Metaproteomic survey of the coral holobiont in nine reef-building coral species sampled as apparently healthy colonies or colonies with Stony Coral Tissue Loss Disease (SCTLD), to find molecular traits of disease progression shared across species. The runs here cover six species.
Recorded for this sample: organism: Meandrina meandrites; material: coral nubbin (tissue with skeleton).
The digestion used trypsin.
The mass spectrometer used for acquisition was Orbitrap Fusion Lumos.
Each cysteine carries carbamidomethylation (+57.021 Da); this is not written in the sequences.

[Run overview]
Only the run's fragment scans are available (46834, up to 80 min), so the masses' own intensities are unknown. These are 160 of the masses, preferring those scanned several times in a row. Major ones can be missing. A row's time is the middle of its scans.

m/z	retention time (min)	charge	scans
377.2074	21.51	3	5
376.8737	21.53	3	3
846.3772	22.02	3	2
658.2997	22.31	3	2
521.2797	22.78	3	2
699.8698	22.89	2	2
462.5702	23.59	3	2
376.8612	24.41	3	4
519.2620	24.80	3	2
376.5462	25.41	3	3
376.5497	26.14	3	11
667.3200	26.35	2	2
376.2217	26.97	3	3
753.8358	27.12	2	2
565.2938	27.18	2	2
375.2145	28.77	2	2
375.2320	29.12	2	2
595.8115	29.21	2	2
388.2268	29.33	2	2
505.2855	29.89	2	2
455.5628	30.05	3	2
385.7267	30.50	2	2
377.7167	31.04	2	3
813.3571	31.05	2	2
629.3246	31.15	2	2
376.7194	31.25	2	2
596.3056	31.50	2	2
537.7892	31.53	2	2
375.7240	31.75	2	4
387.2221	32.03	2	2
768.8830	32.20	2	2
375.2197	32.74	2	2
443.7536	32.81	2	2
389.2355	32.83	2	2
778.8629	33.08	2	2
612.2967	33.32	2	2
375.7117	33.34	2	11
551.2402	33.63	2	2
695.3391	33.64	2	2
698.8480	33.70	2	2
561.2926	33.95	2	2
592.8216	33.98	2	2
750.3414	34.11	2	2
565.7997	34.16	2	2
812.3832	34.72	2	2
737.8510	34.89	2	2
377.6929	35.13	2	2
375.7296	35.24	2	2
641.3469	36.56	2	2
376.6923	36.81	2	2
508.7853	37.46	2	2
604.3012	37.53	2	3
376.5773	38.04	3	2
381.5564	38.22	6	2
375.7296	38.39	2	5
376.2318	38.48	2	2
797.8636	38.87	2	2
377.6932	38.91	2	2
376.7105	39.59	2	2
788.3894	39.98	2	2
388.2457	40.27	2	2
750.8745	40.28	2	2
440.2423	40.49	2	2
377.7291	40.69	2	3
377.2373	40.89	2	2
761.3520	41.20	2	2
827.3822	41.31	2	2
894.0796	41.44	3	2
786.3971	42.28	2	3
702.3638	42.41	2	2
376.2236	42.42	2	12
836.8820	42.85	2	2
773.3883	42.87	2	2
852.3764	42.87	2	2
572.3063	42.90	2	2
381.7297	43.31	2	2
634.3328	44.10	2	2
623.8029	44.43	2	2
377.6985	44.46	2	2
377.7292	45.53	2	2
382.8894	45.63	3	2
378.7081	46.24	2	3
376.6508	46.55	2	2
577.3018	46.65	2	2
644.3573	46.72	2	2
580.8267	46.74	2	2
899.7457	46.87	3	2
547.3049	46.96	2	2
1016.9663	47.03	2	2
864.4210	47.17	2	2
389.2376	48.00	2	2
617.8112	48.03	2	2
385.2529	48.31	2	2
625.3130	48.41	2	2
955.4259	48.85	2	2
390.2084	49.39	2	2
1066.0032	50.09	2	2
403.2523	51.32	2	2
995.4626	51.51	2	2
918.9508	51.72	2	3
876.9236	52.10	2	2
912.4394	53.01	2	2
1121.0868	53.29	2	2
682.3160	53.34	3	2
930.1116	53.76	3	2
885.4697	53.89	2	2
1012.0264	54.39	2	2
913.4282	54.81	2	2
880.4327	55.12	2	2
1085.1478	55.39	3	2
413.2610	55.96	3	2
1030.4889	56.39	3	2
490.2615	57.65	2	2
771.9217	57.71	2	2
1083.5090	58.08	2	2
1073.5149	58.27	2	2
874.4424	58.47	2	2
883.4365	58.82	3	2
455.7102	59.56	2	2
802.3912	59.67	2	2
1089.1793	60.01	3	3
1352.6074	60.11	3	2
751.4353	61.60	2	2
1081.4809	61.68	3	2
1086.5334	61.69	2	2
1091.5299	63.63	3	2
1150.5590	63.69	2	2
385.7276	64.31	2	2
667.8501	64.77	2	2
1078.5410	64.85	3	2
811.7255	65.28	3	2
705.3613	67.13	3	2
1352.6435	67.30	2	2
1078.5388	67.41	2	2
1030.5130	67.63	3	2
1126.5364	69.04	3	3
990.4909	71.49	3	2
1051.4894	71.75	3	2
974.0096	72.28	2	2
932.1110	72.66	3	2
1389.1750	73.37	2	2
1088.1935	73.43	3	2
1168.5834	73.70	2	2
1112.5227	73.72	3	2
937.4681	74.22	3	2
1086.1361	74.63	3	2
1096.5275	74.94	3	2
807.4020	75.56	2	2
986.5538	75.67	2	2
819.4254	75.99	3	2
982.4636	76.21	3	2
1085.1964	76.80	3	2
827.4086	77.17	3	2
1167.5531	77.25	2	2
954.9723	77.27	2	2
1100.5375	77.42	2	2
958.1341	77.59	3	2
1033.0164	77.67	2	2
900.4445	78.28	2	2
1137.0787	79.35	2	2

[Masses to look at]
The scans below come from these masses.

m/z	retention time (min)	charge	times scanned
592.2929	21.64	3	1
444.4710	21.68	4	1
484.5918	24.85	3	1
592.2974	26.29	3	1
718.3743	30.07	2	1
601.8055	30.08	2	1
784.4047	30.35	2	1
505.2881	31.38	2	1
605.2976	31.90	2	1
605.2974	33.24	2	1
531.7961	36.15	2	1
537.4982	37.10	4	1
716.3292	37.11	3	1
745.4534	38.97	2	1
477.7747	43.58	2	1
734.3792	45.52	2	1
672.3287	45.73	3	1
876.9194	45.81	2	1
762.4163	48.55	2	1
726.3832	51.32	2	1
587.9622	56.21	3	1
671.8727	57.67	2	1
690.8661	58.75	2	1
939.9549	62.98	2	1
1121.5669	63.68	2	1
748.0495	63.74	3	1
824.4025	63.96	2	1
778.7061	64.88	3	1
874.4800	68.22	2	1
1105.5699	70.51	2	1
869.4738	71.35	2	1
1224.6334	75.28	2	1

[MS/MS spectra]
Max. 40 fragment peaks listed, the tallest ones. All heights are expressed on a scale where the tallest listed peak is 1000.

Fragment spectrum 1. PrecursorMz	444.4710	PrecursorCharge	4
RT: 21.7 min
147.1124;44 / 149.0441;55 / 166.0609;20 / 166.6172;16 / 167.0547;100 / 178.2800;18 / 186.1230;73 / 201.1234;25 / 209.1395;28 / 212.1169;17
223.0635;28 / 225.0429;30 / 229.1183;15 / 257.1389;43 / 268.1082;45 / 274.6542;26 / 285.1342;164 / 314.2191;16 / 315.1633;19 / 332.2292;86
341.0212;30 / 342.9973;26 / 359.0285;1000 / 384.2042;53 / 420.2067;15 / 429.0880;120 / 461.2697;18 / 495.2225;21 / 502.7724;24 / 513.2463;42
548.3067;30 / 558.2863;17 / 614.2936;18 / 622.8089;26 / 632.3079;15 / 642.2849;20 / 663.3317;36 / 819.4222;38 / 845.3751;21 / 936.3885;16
Annotation: 147.1124: y1 +K, 332.2292: y3 +GK, 166.6172: y3++, 461.2697: y4 +E, 548.3067: y5 +S, 274.6542: y5++, 663.3317: y6 +D, 819.4222: y8 +GV, 502.7724: y10++ +GK, 285.1342: b2 +FH, 384.2042: b3 +V, 513.2463: b4 +E, 642.2849: b5 +E, 614.2936: b11++, 314.2191: y3-H2O, 558.2863: y11-H2O++, 622.8089: y12-H2O++, 257.1389: a2, 495.2225: internal HVEE
What it could be:
  FHVEEEGKGVDSEGKK, probability 99%

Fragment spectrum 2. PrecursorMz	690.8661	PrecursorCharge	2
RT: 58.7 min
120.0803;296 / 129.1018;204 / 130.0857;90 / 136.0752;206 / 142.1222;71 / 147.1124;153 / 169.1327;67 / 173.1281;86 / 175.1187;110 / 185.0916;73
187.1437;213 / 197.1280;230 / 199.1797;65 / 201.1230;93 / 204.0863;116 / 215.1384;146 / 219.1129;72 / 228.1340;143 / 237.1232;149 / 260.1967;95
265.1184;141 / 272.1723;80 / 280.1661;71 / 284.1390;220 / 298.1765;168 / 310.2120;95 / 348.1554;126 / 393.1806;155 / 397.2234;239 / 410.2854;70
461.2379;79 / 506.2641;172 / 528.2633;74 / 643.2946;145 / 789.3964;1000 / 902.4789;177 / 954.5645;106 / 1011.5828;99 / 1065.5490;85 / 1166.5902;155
Annotation: 147.1124: y1 +K, 393.1806: y3 +MD, 506.2641: y4 +I, 789.3964: y6 +PW, 902.4789: y7 +L, 1065.5490: y8 +Y, 1166.5902: y9 +T, 215.1384: b2 +IT, 129.1018: y1-H2O, 130.0857: y1-NH3, 197.1280: b2-H2O, 298.1765: b3-H2O, 461.2379: b4-H2O, 187.1437: a2, 237.1232: internal TY-CO, 265.1184: internal TY, 284.1390: internal PW, 397.2234: internal LPW, 528.2633: internal PWIM, 643.2946: internal PWIMD, 136.0752: immonium Y
What it could be:
  ITTYLPWIMDK, probability 99%

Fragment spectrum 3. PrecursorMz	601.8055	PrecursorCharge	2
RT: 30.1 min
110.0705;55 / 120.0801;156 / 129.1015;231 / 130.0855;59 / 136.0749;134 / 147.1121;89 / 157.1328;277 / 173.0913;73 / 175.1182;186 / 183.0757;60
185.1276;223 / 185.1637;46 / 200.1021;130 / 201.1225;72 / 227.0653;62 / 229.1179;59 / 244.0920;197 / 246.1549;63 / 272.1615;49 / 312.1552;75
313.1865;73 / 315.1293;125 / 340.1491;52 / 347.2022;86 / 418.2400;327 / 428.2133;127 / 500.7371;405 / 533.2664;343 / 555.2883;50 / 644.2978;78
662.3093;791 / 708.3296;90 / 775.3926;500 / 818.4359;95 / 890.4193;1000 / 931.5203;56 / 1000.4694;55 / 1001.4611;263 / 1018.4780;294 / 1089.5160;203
Annotation: 175.1182: y1 +R, 246.1549: y2 +A, 347.2022: y3 +T, 418.2400: y4 +A, 533.2664: y5 +D, 662.3093: y6 +E, 775.3926: y7 +I, 890.4193: y8 +D, 1018.4780: y9 +Q, 1089.5160: y10 +A, 185.1276: b2 +LA, 313.1865: b3 +Q, 428.2133: b4 +D, 644.2978: y6-H2O, 1000.4694: y9-H2O, 500.7371: y9-H2O++, 157.1328: a2, 173.0913: internal AT, 200.1021: internal AQ, 201.1225: internal DI-CO, 229.1179: internal DI, 244.0920: internal QD, 315.1293: internal AQD
What it could be:
  LAQDIEDATAR, probability 99%

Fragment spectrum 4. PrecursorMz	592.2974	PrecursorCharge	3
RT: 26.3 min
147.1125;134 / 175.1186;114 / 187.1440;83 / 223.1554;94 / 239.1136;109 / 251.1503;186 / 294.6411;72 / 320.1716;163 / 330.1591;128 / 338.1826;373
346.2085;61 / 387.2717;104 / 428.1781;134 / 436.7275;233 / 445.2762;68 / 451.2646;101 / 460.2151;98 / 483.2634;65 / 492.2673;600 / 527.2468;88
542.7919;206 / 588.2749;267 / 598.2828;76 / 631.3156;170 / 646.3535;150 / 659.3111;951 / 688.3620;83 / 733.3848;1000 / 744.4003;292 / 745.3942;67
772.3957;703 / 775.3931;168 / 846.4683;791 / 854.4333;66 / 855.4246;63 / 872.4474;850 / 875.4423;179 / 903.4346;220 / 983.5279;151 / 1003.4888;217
Annotation: 147.1125: y1 +K, 346.2085: y3 +AQ, 445.2762: y4 +V, 688.3620: y6 +NE, 775.3931: y7 +S, 872.4474: y8 +P, 436.7275: y8++, 1003.4888: y9 +M, 460.2151: b4, 588.2749: b5 +Q, 294.6411: b5++, 659.3111: b6 +A, 330.1591: b6++, 772.3957: b7 +I, 903.4346: b8 +M, 854.4333: y8-H2O, 855.4246: y8-NH3, 631.3156: a6, 744.4003: a7, 875.4423: a8, 428.1781: internal PSNE, 527.2468: internal PSNEV, 598.2828: internal PSNEVA
What it could be:
  RSSEQAIMPSNEVAQK, probability 99%

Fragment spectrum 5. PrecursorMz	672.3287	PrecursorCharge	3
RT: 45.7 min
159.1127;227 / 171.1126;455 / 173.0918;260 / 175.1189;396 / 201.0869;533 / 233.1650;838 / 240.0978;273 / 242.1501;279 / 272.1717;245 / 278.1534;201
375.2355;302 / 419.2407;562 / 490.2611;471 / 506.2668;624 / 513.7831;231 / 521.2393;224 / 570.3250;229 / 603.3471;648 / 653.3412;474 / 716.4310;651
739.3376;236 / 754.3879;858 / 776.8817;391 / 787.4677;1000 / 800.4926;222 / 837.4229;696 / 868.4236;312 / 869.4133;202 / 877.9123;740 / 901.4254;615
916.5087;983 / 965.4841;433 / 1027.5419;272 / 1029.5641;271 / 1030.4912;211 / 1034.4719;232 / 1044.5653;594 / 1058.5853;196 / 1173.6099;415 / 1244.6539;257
Annotation: 278.1534: y2 +MK, 521.2393: y4 +NE, 868.4236: y7 +SFI, 776.8817: y12++, 877.9123: y14++ +SD, 1034.4719: b8, 869.4133: b14++, 233.1650: a2
What it could be:
  FISDYRDHISFINEMK, probability 90%

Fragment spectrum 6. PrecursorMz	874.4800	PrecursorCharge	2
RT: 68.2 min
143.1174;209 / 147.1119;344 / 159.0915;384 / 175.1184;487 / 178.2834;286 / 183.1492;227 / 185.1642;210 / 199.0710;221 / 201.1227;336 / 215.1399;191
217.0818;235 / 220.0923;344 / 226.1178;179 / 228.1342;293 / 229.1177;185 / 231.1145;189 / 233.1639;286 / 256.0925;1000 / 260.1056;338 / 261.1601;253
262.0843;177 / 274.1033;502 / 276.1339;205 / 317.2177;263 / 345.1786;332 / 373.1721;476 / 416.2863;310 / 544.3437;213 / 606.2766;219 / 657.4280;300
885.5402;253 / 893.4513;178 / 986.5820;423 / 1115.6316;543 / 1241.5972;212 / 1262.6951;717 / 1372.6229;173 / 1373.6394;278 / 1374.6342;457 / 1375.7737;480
Annotation: 147.1119: y1 +K, 317.2177: y3 +GI, 416.2863: y4 +V, 544.3437: y5 +Q, 657.4280: y6 +L, 885.5402: y8 +DI, 986.5820: y9 +T, 1115.6316: y10 +E, 1262.6951: y11 +F, 1375.7737: y12 +L, 217.0818: b2 +N(deam)T, 274.1033: b3 +G, 373.1721: b4 +V, 199.0710: b2-H2O, 256.0925: b3-H2O, 345.1786: a4, 201.1227: internal DI-CO, 228.1342: internal QV, 229.1177: internal DI, 233.1639: internal LF-CO, 261.1601: internal LF
What it could be:
  N(deam)TGVLFETDILQVGIK, probability 98%

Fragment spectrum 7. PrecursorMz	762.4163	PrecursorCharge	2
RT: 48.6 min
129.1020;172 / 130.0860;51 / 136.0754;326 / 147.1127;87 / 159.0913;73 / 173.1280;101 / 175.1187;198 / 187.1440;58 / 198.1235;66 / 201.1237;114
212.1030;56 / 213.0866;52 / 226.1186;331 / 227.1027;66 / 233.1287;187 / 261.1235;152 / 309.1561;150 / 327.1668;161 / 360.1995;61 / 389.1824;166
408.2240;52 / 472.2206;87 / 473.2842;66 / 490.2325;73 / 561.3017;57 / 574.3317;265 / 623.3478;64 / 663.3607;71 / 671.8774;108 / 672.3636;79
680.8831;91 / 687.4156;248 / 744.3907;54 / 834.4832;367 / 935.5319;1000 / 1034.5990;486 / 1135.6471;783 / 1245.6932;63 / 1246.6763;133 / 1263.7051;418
Annotation: 175.1187: y1 +R, 360.1995: y3 +QG, 473.2842: y4 +I, 574.3317: y5 +T, 687.4156: y6 +I, 834.4832: y7 +F, 935.5319: y8 +T, 1034.5990: y9 +V, 1135.6471: y10 +T, 1263.7051: y11 +Q, 680.8831: y12++ +P, 261.1235: b2 +YP, 389.1824: b3 +Q, 490.2325: b4 +T, 1245.6932: y11-H2O, 1246.6763: y11-NH3, 623.3478: y11-H2O++, 671.8774: y12-H2O++, 672.3636: y12-NH3++, 472.2206: b4-H2O, 233.1287: a2, 173.1280: internal TV-CO, 198.1235: internal PQ-CO, 201.1237: internal TV, 226.1186: internal PQ, 309.1561: internal PQT-H2O, 327.1668: internal PQT, 136.0754: immonium Y
What it could be:
  YPQTVTFITIQGR, probability 99%

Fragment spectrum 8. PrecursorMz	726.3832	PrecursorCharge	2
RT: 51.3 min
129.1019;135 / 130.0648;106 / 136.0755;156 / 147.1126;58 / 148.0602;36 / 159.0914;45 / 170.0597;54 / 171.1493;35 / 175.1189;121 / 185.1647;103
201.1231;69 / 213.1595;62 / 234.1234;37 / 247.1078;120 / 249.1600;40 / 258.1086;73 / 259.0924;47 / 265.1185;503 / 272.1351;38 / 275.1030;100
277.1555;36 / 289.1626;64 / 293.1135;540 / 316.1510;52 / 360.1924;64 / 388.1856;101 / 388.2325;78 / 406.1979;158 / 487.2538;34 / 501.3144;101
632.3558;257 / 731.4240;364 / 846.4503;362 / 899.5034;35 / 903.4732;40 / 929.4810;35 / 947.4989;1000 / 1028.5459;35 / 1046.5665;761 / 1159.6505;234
Annotation: 175.1189: y1 +R, 289.1626: y2 +N, 388.2325: y3 +V, 501.3144: y4 +I, 632.3558: y5 +M, 731.4240: y6 +V, 846.4503: y7 +D, 947.4989: y8 +T, 1046.5665: y9 +V, 1159.6505: y10 +I, 293.1135: b2 +EY, 406.1979: b3 +I, 272.1351: y2-NH3, 929.4810: y8-H2O, 275.1030: b2-H2O, 388.1856: b3-H2O, 487.2538: b4-H2O, 265.1185: a2, 185.1647: internal IV-CO, 201.1231: internal VT, 213.1595: internal IV, 249.1600: internal YI-CO, 277.1555: internal YI, 316.1510: internal VTD, 136.0755: immonium Y
What it could be:
  EYIVTDVMIVNR, probability 99%

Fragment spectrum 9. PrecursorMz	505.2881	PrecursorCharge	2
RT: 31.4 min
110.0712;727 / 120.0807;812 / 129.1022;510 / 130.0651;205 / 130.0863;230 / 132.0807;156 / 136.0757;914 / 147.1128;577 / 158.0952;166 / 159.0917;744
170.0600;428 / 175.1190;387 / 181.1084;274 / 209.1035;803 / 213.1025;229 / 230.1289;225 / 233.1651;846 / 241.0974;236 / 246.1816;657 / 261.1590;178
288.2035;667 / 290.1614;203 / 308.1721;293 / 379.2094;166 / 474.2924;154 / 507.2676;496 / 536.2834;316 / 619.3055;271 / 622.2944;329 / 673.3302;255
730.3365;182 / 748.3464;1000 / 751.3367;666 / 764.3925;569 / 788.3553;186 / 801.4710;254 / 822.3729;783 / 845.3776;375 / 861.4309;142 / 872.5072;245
Annotation: 147.1128: y1 +K, 246.1816: y2 +V, 474.2924: y4 +LD, 872.5072: y8, 308.1721: b3 +HLG, 536.2834: b5 +LD, 764.3925: b7 +LD, 129.1022: y1-H2O, 130.0863: y1-NH3, 290.1614: b3-H2O, 110.0712: immonium H
What it could be:
  HLGLDLDVK, probability 99%

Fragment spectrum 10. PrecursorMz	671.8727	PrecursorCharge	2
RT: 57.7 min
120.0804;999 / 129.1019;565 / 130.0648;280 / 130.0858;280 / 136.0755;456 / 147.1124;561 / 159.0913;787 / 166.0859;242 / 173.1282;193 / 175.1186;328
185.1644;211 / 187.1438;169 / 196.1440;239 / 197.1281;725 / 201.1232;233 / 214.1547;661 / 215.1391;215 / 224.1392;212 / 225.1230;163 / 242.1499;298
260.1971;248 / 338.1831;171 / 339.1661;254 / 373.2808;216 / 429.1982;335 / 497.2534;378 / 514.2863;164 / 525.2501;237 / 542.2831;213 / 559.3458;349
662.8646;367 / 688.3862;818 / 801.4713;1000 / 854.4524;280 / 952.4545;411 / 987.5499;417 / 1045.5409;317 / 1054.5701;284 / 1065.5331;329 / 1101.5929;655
Annotation: 147.1124: y1 +K, 260.1971: y2 +I, 373.2808: y3 +L, 559.3458: y5 +AD, 688.3862: y6 +E, 801.4713: y7 +L, 987.5499: y8 +W, 1101.5929: y9 +N, 242.1499: b2 +QL, 129.1019: y1-H2O, 130.0858: y1-NH3, 224.1392: b2-H2O, 225.1230: b2-NH3, 338.1831: b3-H2O, 339.1661: b3-NH3, 525.2501: b4-NH3, 952.4545: b8-H2O, 1065.5331: b9-H2O, 214.1547: a2, 662.8646: precursor-H2O++, 429.1982: internal LEAD, 159.0913: immonium W
What it could be:
  QLNWLEADLIK, probability 99%

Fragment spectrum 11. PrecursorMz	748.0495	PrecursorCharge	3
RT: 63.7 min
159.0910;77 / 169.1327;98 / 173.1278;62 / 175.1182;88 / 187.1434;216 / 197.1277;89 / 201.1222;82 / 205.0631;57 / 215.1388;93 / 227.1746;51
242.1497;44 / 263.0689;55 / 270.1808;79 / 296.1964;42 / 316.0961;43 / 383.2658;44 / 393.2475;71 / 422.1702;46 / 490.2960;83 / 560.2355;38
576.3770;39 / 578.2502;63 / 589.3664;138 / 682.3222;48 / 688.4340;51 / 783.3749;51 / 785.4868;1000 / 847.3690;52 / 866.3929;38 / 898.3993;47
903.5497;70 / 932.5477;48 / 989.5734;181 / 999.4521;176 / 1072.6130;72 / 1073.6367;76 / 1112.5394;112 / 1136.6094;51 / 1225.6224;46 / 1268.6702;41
Annotation: 175.1182: y1 +R, 490.2960: y4 +TIT, 589.3664: y5 +V, 688.4340: y6 +V, 785.4868: y7 +P, 393.2475: y7++, 932.5477: y8 +F, 989.5734: y9 +G, 1136.6094: y10 +M(ox), 215.1388: b2 +TI, 578.2502: b5 +M(ox)DT, 1072.6130: y10-CH4SO, 197.1277: b2-H2O, 560.2355: b5-H2O, 847.3690: b7-H2O, 187.1434: a2, 173.1278: internal VT-CO, 201.1222: internal VT, 205.0631: internal M(ox)G, 242.1497: internal LQ, 263.0689: internal M(ox)D, 296.1964: internal PVV, 159.0910: immonium W
What it could be:
  TIM(ox)DTWTLQM(ox)GFPVVTITR, probability 99%

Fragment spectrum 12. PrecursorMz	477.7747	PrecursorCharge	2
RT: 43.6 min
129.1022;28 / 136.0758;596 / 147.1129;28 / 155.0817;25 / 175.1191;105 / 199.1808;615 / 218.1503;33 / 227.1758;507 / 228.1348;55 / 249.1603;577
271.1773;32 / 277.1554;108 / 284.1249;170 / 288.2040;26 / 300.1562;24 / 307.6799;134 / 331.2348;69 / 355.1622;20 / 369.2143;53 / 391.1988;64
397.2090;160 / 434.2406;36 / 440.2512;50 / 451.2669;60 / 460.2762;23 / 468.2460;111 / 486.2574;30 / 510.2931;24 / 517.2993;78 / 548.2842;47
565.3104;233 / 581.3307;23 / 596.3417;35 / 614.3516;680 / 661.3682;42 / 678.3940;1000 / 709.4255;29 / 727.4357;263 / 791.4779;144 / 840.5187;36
Annotation: 175.1191: y1 +R, 288.2040: y2 +L, 451.2669: y3 +Y, 565.3104: y4 +N, 678.3940: y5 +L, 791.4779: y6 +I, 277.1554: b2 +YI, 271.1773: y2-NH3, 434.2406: y3-NH3, 548.2842: y4-NH3, 661.3682: y5-NH3, 249.1603: a2, 199.1808: internal IL-CO, 227.1758: internal IL, 228.1348: internal LN, 391.1988: internal LNY, 136.0758: immonium Y
What it could be:
  YILNYLR, probability 99%

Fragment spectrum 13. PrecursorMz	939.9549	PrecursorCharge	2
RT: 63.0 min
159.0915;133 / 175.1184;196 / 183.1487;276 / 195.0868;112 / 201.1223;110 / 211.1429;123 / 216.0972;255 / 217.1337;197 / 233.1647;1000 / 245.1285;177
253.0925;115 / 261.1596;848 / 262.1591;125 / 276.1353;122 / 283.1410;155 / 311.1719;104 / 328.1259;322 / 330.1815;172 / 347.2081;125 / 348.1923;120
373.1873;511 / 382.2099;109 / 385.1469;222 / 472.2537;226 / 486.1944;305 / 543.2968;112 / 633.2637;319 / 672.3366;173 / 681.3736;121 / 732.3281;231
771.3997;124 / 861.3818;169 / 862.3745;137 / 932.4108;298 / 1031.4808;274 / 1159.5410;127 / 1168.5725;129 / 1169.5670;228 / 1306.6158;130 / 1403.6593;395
Annotation: 328.1259: y3 +HDG, 385.1469: y4 +G, 486.1944: y5 +T, 633.2637: y6 +F, 732.3281: y7 +V, 861.3818: y8 +E, 932.4108: y9 +A, 1031.4808: y10 +V, 1159.5410: y11 +Q, 1306.6158: y12 +F, 1403.6593: y13 +P, 261.1596: b2 +FL, 348.1923: b3 +S, 330.1815: b3-H2O, 233.1647: a2, 195.0868: internal GH, 201.1223: internal LS, 216.0972: internal SQ, 217.1337: internal PF-CO, 245.1285: internal PF, 253.0925: internal HD, 276.1353: internal FQ, 373.1873: internal QPF, 472.2537: internal PFQV, 543.2968: internal PFQVA, 672.3366: internal PFQVAE
What it could be:
  FLSQPFQVAEVFTGHDG, probability 99%

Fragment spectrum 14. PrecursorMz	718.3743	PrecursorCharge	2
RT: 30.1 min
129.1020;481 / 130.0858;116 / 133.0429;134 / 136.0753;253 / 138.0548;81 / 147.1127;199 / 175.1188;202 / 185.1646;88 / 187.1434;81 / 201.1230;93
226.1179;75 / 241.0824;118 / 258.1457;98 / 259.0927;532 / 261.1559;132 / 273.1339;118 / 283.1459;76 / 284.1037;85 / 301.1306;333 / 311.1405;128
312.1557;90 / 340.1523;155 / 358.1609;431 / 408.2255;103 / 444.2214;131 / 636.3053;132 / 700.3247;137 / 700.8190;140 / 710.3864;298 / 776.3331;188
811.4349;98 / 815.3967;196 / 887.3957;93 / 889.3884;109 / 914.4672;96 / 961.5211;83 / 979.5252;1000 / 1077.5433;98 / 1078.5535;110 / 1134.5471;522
Annotation: 147.1127: y1 +K, 710.3864: y6, 811.4349: y7 +T, 979.5252: y9 +PA, 259.0927: b2 +EE, 358.1609: b3 +V, 129.1020: y1-H2O, 130.0858: y1-NH3, 961.5211: y9-H2O, 241.0824: b2-H2O, 340.1523: b3-H2O, 201.1230: internal IS
What it could be:
  EEVVPATPISEHK, probability 99%

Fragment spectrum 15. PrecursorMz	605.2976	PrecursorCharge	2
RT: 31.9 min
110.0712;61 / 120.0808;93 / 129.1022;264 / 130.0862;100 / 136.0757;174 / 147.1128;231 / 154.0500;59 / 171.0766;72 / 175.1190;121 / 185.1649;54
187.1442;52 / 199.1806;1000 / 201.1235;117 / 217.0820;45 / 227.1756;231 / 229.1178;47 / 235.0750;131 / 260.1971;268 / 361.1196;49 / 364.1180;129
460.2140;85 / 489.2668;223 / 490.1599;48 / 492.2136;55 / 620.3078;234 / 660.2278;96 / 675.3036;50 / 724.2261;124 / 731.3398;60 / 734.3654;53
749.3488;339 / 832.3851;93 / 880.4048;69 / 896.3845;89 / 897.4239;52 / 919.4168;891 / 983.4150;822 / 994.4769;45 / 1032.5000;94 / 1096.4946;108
Annotation: 147.1128: y1 +K, 260.1971: y2 +I, 489.2668: y5 +GGD, 620.3078: y6 +M, 749.3488: y7 +E, 896.3845: y8 +M(ox), 983.4150: y9 +S, 492.2136: y9++, 1096.4946: y10 +I, 227.1756: b2 +II, 129.1022: y1-H2O, 130.0862: y1-NH3, 731.3398: y7-H2O, 832.3851: y8-CH4SO, 919.4168: y9-CH4SO, 460.2140: y9-CH4SO++, 1032.5000: y10-CH4SO, 199.1806: a2, 201.1235: internal IS, 229.1178: internal DI, 235.0750: internal SM(ox), 361.1196: internal MGGD, 364.1180: internal SM(ox)E
What it could be:
  IISM(ox)EMGGDIK, probability 99%

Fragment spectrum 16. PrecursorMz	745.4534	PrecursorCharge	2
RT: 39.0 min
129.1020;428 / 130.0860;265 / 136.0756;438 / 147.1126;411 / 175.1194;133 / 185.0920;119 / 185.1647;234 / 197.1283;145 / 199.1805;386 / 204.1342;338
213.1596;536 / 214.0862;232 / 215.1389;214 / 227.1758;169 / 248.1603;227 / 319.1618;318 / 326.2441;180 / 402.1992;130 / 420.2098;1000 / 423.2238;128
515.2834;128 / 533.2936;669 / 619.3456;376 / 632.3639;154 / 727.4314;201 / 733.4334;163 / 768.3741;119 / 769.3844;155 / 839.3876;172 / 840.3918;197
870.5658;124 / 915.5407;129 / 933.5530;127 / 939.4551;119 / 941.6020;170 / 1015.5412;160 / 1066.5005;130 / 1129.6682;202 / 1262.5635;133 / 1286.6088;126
Annotation: 147.1126: y1 +K, 248.1603: y2 +T, 870.5658: y8, 941.6020: y9 +A, 227.1758: b2 +IL, 733.4334: b7, 933.5530: b9 +LS, 1129.6682: b11 +PV, 129.1020: y1-H2O, 130.0860: y1-NH3, 915.5407: b9-H2O, 199.1805: a2
What it could be:
  ILANHAILSPVITK, probability 90%

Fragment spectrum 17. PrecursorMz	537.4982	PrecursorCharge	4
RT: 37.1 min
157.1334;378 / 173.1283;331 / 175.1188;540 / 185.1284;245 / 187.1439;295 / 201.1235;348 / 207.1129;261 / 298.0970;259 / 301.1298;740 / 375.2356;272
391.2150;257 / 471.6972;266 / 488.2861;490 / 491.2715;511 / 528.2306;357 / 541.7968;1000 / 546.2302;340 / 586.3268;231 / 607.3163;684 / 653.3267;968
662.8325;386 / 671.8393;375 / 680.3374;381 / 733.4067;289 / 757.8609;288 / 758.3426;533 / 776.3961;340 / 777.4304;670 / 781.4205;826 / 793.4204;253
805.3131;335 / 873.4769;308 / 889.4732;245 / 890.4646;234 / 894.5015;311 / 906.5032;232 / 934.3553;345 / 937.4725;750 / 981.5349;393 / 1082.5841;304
Annotation: 175.1188: y1 +R, 375.2356: y3 +VT, 653.3267: y5 +DY, 781.4205: y6 +K, 391.2150: y6++, 894.5015: y7 +L, 981.5349: y8 +S, 491.2715: y8++, 1082.5841: y9 +T, 541.7968: y9++, 607.3163: y10++ +M, 671.8393: y11++ +E, 757.8609: y13++ +GD, 805.3131: b8, 934.3553: b9 +E, 662.8325: y11-H2O++, 173.1283: internal SL-CO, 201.1235: internal SL
What it could be:
  YH(ox)SSAAGDEMTSLKDYVTR, probability 55%
  YHSSAAGDEM(ox)TSLKDYVTR, probability 45%

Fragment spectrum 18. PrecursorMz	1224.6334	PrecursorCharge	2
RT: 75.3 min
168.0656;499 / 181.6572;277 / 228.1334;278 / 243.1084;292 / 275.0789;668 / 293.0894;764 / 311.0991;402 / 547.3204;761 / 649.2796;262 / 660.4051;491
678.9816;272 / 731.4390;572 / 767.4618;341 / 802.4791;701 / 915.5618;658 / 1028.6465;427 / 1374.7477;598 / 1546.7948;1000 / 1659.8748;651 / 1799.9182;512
Annotation: 547.3204: y5, 660.4051: y6 +I, 731.4390: y7 +A, 802.4791: y8 +A, 915.5618: y9 +L, 1028.6465: y10 +L, 1374.7477: y12 +CW, 1546.7948: y14 +GD, 1659.8748: y15 +L, 228.1334: internal IN, 243.1084: internal NQ
What it could be:
  LDINQGM(ox)LGDCWLLAAIASLTR with an M+1 precursor, probability 90%

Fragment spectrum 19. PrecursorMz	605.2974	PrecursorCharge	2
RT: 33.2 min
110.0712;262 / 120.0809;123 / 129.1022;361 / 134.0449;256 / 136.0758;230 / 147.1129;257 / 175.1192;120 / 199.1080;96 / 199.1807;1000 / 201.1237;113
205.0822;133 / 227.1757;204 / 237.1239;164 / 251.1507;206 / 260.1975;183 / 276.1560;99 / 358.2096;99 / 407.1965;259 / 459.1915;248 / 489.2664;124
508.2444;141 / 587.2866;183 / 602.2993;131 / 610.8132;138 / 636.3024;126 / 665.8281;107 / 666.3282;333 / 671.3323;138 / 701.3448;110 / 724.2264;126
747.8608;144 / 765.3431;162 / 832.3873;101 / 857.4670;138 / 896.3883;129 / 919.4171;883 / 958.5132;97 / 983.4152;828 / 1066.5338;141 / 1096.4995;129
The same precursor as scan 15. A modification may sit on another residue here, which would move the fragments between the two sites. The peaks in common include scan 15's b2, y1, y2, y5, y8, y9 and y10.
Annotation: 147.1129: y1 +K, 260.1975: y2 +I, 489.2664: y5 +GGD, 636.3024: y6 +M(ox), 765.3431: y7 +E, 896.3883: y8 +M, 983.4152: y9 +S, 1096.4995: y10 +I, 227.1757: b2 +II, 129.1022: y1-H2O, 701.3448: y7-CH4SO, 832.3873: y8-CH4SO, 919.4171: y9-CH4SO, 199.1807: a2
What it could be:
  IISMEM(ox)GGDIK, probability 99%

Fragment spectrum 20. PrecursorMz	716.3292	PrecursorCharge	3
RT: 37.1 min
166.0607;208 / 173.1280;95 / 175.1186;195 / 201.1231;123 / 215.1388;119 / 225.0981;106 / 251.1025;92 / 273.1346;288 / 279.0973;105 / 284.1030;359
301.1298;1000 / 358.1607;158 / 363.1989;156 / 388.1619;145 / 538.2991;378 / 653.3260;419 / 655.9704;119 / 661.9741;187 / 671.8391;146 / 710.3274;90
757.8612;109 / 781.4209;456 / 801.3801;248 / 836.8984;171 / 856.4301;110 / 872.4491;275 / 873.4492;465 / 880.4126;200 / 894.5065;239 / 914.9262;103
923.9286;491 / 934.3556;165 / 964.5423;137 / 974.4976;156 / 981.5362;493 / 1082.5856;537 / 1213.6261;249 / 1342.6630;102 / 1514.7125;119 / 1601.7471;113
Annotation: 175.1186: y1 +R, 538.2991: y4 +YVT, 653.3260: y5 +D, 781.4209: y6 +K, 894.5065: y7 +L, 981.5362: y8 +S, 1082.5856: y9 +T, 1601.7471: y14, 801.3801: y14++, 836.8984: y15++ +A, 880.4126: y16++ +S, 923.9286: y17++ +S, 661.9741: y18+++ +H, 301.1298: b2 +YH, 388.1619: b3 +S, 914.9262: y17-H2O++, 273.1346: a2, 710.3274: precursor-H2O+++, 173.1280: internal SL-CO, 201.1231: internal SL, 225.0981: internal HS, 251.1025: internal DY-CO, 279.0973: internal DY
What it could be:
  YHSSAAGDEM(ox)TSLKDYVTR, probability 99%

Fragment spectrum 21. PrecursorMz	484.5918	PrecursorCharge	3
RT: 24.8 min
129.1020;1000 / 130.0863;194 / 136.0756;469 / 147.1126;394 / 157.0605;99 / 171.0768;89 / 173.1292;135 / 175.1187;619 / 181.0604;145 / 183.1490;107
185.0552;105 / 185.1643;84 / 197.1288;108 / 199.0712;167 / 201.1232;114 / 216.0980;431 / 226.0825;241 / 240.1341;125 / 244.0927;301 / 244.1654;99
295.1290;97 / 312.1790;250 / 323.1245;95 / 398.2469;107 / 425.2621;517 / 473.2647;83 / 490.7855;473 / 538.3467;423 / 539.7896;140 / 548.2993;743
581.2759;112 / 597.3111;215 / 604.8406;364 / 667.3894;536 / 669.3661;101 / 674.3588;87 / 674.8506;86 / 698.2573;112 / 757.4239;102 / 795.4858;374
Annotation: 175.1187: y1 +R, 312.1790: y2 +H, 425.2621: y3 +L, 538.3467: y4 +I, 667.3894: y5 +E, 795.4858: y6 +K, 398.2469: y6++, 490.7855: y8++ +GQ, 548.2993: y9++ +D, 604.8406: y10++ +I, 669.3661: y11++ +E, 244.0927: b2 +NE, 539.7896: y9-NH3++, 226.0825: b2-H2O, 216.0980: a2
What it could be:
  NEIDGQKEILHR, probability 99%

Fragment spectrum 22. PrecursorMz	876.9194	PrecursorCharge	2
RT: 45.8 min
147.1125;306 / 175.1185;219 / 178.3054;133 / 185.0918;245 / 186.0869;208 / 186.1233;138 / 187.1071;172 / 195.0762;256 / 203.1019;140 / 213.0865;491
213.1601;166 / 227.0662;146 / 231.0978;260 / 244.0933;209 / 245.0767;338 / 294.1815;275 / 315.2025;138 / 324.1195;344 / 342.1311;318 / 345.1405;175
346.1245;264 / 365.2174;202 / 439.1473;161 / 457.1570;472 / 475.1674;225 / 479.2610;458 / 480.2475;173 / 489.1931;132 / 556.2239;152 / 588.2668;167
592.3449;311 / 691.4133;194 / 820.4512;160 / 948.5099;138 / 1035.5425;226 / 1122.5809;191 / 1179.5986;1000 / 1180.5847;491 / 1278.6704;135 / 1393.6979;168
Annotation: 147.1125: y1 +K, 294.1815: y2 +F, 365.2174: y3 +A, 479.2610: y4 +N, 592.3449: y5 +I, 691.4133: y6 +V, 820.4512: y7 +E, 948.5099: y8 +Q, 1035.5425: y9 +S, 1122.5809: y10 +S, 1179.5986: y11 +G, 1278.6704: y12 +V, 1393.6979: y13 +N(deam), 231.0978: b2 +ET, 475.1674: b4 +EN(deam), 213.0865: b2-H2O, 342.1311: b3-H2O, 457.1570: b4-H2O, 556.2239: b5-H2O, 203.1019: a2, 186.0869: internal NA, 213.1601: internal VI, 227.0662: internal EN(deam)-H2O, 245.0767: internal EN(deam), 345.1405: internal SQE, 346.1245: internal TEN(deam)
What it could be:
  ETEN(deam)VGSSQEVINAFK, probability 99%

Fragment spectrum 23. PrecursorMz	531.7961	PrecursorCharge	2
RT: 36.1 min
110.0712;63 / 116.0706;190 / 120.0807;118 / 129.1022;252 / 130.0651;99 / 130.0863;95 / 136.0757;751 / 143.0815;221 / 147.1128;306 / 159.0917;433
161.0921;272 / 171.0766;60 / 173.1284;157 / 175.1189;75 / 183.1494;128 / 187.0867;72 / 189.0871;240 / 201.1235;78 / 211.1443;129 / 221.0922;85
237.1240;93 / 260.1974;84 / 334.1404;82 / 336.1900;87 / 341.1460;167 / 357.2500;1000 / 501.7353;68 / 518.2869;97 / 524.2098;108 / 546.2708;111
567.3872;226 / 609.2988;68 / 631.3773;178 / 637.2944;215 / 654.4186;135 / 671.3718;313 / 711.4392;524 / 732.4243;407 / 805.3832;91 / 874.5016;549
Annotation: 147.1128: y1 +K, 260.1974: y2 +L, 357.2500: y3 +P, 567.3872: y5 +PI, 654.4186: y6 +S, 711.4392: y7 +G, 874.5016: y8 +Y, 189.0871: b2 +ST, 129.1022: y1-H2O, 130.0863: y1-NH3, 171.0766: b2-H2O, 334.1404: b3-H2O, 161.0921: a2, 183.1494: internal PI-CO, 211.1443: internal PI, 221.0922: internal YG, 136.0757: immonium Y
What it could be:
  STYGSPIPLK, probability 99%

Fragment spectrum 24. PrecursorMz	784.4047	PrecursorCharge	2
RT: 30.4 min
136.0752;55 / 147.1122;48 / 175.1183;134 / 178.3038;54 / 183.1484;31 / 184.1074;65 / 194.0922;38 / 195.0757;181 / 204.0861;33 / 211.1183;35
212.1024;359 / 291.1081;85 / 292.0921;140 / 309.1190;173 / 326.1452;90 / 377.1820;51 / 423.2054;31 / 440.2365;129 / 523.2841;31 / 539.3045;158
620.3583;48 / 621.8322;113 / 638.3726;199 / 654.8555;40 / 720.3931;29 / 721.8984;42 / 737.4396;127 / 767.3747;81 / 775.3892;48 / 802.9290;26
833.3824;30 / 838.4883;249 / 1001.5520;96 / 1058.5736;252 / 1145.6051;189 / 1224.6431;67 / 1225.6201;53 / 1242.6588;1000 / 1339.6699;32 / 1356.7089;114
Annotation: 175.1183: y1 +R, 440.2365: y4 +GAH, 539.3045: y5 +V, 638.3726: y6 +V, 737.4396: y7 +V, 838.4883: y8 +T, 1001.5520: y9 +Y, 1058.5736: y10 +G, 1145.6051: y11 +S, 1242.6588: y12 +P, 621.8322: y12++, 1356.7089: y13 +N, 212.1024: b2 +NP, 326.1452: b3 +N, 1224.6431: y12-H2O, 1225.6201: y12-NH3, 1339.6699: y13-NH3, 194.0922: b2-H2O, 195.0757: b2-NH3, 309.1190: b3-NH3, 184.1074: a2, 775.3892: precursor-H2O++, 136.0752: immonium Y
What it could be:
  NPNPSGYTVVVGAHR, probability 99%

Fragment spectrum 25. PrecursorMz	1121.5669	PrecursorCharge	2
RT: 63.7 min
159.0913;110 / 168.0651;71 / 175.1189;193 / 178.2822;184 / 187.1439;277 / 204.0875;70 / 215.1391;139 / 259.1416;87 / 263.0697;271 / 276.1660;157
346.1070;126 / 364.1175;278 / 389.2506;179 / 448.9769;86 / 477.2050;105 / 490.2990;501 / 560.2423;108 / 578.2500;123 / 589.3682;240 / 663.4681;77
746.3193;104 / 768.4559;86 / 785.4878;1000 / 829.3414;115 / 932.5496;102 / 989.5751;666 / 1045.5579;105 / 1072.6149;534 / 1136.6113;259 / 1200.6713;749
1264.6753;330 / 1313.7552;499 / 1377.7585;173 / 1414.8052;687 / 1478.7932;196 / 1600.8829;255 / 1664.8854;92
Same neutral mass as scan 11, in a different charge state and at about the same time. Shared peaks include that scan's b5, y1, y4, y5, y7, y8, y9 and y10.
Annotation: 175.1189: y1 +R, 276.1660: y2 +T, 389.2506: y3 +I, 490.2990: y4 +T, 589.3682: y5 +V, 785.4878: y7 +PV, 932.5496: y8 +F, 989.5751: y9 +G, 1136.6113: y10 +M(ox), 1264.6753: y11 +Q, 1377.7585: y12 +L, 1478.7932: y13 +T, 1664.8854: y14 +W, 215.1391: b2 +TI, 477.2050: b4 +M(ox)D, 578.2500: b5 +T, 259.1416: y2-NH3, 768.4559: y7-NH3, 1072.6149: y10-CH4SO, 1200.6713: y11-CH4SO, 1313.7552: y12-CH4SO, 1414.8052: y13-CH4SO, 1600.8829: y14-CH4SO, 560.2423: b5-H2O, 746.3193: b6-H2O, 187.1439: a2, 263.0697: internal M(ox)D, 346.1070: internal M(ox)DT-H2O, 364.1175: internal M(ox)DT, 159.0913: immonium W
What it could be:
  TIM(ox)DTWTLQM(ox)GFPVVTITR, probability 99%

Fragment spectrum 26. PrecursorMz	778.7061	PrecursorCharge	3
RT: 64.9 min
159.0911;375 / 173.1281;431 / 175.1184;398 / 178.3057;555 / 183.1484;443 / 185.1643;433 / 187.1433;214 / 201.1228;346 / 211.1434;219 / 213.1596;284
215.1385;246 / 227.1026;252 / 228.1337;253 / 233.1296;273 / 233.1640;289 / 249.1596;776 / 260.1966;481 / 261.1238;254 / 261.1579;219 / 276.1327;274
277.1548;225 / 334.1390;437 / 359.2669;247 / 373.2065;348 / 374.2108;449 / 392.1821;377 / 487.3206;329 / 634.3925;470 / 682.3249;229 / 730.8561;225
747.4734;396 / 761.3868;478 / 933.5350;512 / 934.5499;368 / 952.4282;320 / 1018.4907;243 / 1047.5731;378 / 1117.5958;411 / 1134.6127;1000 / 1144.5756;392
Annotation: 260.1966: y2 +LK, 359.2669: y3 +V, 487.3206: y4 +Q, 634.3925: y5 +F, 747.4734: y6 +L, 933.5350: y8 +GE, 1047.5731: y9 +N, 1134.6127: y10 +S, 277.1548: b2 +IY, 392.1821: b3 +D, 1117.5958: y10-NH3, 249.1596: a2
What it could be:
  IYDM(ox)DNDGFISNGELFQVLK, probability 99%

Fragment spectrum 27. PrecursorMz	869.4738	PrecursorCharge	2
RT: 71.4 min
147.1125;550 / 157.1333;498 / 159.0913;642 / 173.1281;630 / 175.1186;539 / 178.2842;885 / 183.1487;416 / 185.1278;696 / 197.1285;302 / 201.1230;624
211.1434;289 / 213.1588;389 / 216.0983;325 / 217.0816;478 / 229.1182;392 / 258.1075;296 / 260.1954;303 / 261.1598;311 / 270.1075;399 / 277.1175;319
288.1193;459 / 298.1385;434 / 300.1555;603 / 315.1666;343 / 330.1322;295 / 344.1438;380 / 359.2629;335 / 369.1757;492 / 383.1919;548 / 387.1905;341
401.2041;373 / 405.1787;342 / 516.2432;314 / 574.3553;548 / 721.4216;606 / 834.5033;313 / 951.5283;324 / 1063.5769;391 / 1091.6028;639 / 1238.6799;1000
Annotation: none made
What it could be: unassigned

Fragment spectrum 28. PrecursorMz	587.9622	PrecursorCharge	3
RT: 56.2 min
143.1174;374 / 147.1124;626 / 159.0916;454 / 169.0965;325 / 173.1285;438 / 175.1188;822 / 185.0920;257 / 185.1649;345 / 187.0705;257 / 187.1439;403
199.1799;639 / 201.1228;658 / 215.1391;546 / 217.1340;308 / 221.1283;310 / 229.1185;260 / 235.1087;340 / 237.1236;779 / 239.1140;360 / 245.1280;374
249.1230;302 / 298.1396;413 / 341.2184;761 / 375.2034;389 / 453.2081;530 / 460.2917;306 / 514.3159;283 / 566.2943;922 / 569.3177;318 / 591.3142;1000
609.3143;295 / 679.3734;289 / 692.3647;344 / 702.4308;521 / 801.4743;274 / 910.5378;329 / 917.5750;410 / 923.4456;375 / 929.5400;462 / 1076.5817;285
Annotation: 147.1124: y1 +K, 591.3142: y5, 692.3647: y6 +T, 239.1140: b2 +TH, 453.2081: b4 +VD, 566.2943: b5 +I, 679.3734: b6 +L, 923.4456: b8 +ED, 201.1228: y2-NH3
What it could be:
  THVDILEDFTPEFAK, probability 99%

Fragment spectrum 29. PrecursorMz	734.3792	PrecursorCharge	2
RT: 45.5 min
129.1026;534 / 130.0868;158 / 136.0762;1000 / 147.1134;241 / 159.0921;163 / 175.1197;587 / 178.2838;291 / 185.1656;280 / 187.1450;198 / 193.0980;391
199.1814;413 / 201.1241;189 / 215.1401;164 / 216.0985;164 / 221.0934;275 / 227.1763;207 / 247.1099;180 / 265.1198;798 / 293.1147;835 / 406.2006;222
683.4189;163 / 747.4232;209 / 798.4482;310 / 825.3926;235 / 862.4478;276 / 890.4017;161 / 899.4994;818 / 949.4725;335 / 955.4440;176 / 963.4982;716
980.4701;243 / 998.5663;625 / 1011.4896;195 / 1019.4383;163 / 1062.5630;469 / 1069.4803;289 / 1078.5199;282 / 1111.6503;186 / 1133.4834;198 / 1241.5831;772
Against scan 8, the neutral mass is about 15.99 Da heavier. Shared peaks include that scan's b2, b3 and y1. Moved by the same mass: that scan's y6 to 747.4232, y7 to 862.4478, y8 to 963.4982, y9 to 1062.5630.
Annotation: 175.1197: y1 +R, 747.4232: y6, 862.4478: y7 +D, 963.4982: y8 +T, 1062.5630: y9 +V, 293.1147: b2 +EY, 406.2006: b3 +I, 683.4189: y6-CH4SO, 798.4482: y7-CH4SO, 899.4994: y8-CH4SO, 998.5663: y9-CH4SO, 1111.6503: y10-CH4SO, 265.1198: a2, 136.0762: immonium Y
What it could be:
  EYIVTDVM(ox)IVNR, probability 99%

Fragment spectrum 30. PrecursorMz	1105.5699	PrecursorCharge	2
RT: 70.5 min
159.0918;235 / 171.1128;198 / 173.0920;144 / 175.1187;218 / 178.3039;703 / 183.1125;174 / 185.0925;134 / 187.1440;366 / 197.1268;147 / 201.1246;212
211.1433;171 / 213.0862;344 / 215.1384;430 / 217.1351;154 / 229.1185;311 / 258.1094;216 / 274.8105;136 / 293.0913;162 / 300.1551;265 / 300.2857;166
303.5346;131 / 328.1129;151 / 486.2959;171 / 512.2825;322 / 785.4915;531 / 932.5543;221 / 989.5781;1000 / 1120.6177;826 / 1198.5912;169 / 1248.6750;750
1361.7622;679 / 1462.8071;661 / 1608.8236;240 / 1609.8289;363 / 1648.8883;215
Relative to scan 25, this peptide measures about 31.99 Da lighter. Recurring here: scan 25's b2, y1, y7, y8 and y9.
Annotation: 175.1187: y1 +R, 785.4915: y7, 932.5543: y8 +F, 989.5781: y9 +G, 1120.6177: y10 +M, 1248.6750: y11 +Q, 1361.7622: y12 +L, 1462.8071: y13 +T, 1648.8883: y14 +W, 215.1384: b2 +TI, 197.1268: b2-H2O, 187.1440: a2, 183.1125: internal VT-H2O, 201.1246: internal VT, 159.0918: immonium W
What it could be:
  TIMDTWTLQMGFPVVTITR, probability 99%

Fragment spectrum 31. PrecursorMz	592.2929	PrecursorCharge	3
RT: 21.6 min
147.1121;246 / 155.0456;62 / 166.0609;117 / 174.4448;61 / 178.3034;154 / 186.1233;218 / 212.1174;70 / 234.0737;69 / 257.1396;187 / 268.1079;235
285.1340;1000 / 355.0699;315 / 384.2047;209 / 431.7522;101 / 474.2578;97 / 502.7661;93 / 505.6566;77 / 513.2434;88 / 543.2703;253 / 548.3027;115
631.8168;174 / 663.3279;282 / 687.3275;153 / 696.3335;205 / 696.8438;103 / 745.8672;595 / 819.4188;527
Same neutral mass as scan 1, at another charge and at about the same time. Shared peaks include that scan's b2, b3, b4, y1, y5, y6, y8 and y10++.
Annotation: 147.1121: y1 +K, 548.3027: y5, 663.3279: y6 +D, 819.4188: y8 +GV, 474.2578: y9++ +K, 502.7661: y10++ +G, 631.8168: y12++ +EE, 696.3335: y13++ +E, 745.8672: y14++ +V, 543.2703: y15+++ +H, 285.1340: b2 +FH, 384.2047: b3 +V, 513.2434: b4 +E, 687.3275: y13-H2O++, 257.1396: a2, 186.1233: internal GK
What it could be:
  FHVEEEGKGVDSEGKK, probability 99%

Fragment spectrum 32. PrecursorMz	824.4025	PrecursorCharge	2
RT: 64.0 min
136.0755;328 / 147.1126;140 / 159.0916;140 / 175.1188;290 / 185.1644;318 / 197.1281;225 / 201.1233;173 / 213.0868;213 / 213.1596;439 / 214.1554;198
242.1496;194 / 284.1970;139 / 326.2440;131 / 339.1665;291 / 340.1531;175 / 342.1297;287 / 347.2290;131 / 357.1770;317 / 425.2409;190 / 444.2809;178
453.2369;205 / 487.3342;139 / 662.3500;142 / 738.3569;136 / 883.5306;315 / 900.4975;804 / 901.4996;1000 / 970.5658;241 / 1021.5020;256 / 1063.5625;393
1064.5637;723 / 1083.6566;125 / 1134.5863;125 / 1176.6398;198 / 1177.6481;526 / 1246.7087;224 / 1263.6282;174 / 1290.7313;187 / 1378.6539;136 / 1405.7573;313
Annotation: 147.1126: y1 +K, 347.2290: y3 +LS, 662.3500: y5 +WE, 1021.5020: y8 +DML, 1134.5863: y9 +I, 1263.6282: y10 +E, 1378.6539: y11 +D, 738.3569: y12++ +P, 242.1496: a3, 159.0916: immonium W
What it could be:
  ATPDEIDMLWELSK, probability 90%

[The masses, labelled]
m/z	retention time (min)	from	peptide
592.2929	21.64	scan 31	FHVEEEGKGVDSEGKK
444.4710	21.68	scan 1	FHVEEEGKGVDSEGKK
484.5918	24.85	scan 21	NEIDGQKEILHR
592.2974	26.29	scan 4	RSSEQAIMPSNEVAQK
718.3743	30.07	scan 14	EEVVPATPISEHK
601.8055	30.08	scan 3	LAQDIEDATAR
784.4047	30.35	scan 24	NPNPSGYTVVVGAHR
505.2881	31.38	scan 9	HLGLDLDVK
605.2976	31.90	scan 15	IISM(ox)EMGGDIK
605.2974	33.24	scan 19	IISMEM(ox)GGDIK
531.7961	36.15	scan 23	STYGSPIPLK
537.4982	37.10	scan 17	YH(ox)SSAAGDEMTSLKDYVTR (site uncertain)
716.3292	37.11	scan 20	YHSSAAGDEM(ox)TSLKDYVTR
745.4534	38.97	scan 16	ILANHAILSPVITK
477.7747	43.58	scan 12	YILNYLR
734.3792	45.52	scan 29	EYIVTDVM(ox)IVNR
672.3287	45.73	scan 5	FISDYRDHISFINEMK
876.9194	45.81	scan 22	ETEN(deam)VGSSQEVINAFK
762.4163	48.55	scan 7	YPQTVTFITIQGR
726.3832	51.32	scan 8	EYIVTDVMIVNR
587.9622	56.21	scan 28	THVDILEDFTPEFAK
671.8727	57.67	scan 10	QLNWLEADLIK
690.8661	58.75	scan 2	ITTYLPWIMDK
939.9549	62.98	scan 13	FLSQPFQVAEVFTGHDG
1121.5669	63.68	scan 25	TIM(ox)DTWTLQM(ox)GFPVVTITR
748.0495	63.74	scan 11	TIM(ox)DTWTLQM(ox)GFPVVTITR
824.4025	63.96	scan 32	ATPDEIDMLWELSK
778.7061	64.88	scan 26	IYDM(ox)DNDGFISNGELFQVLK
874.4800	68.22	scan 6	N(deam)TGVLFETDILQVGIK
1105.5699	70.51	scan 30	TIMDTWTLQMGFPVVTITR
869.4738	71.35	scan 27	no label
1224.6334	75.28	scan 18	LDINQGM(ox)LGDCWLLAAIASLTR with an M+1 precursor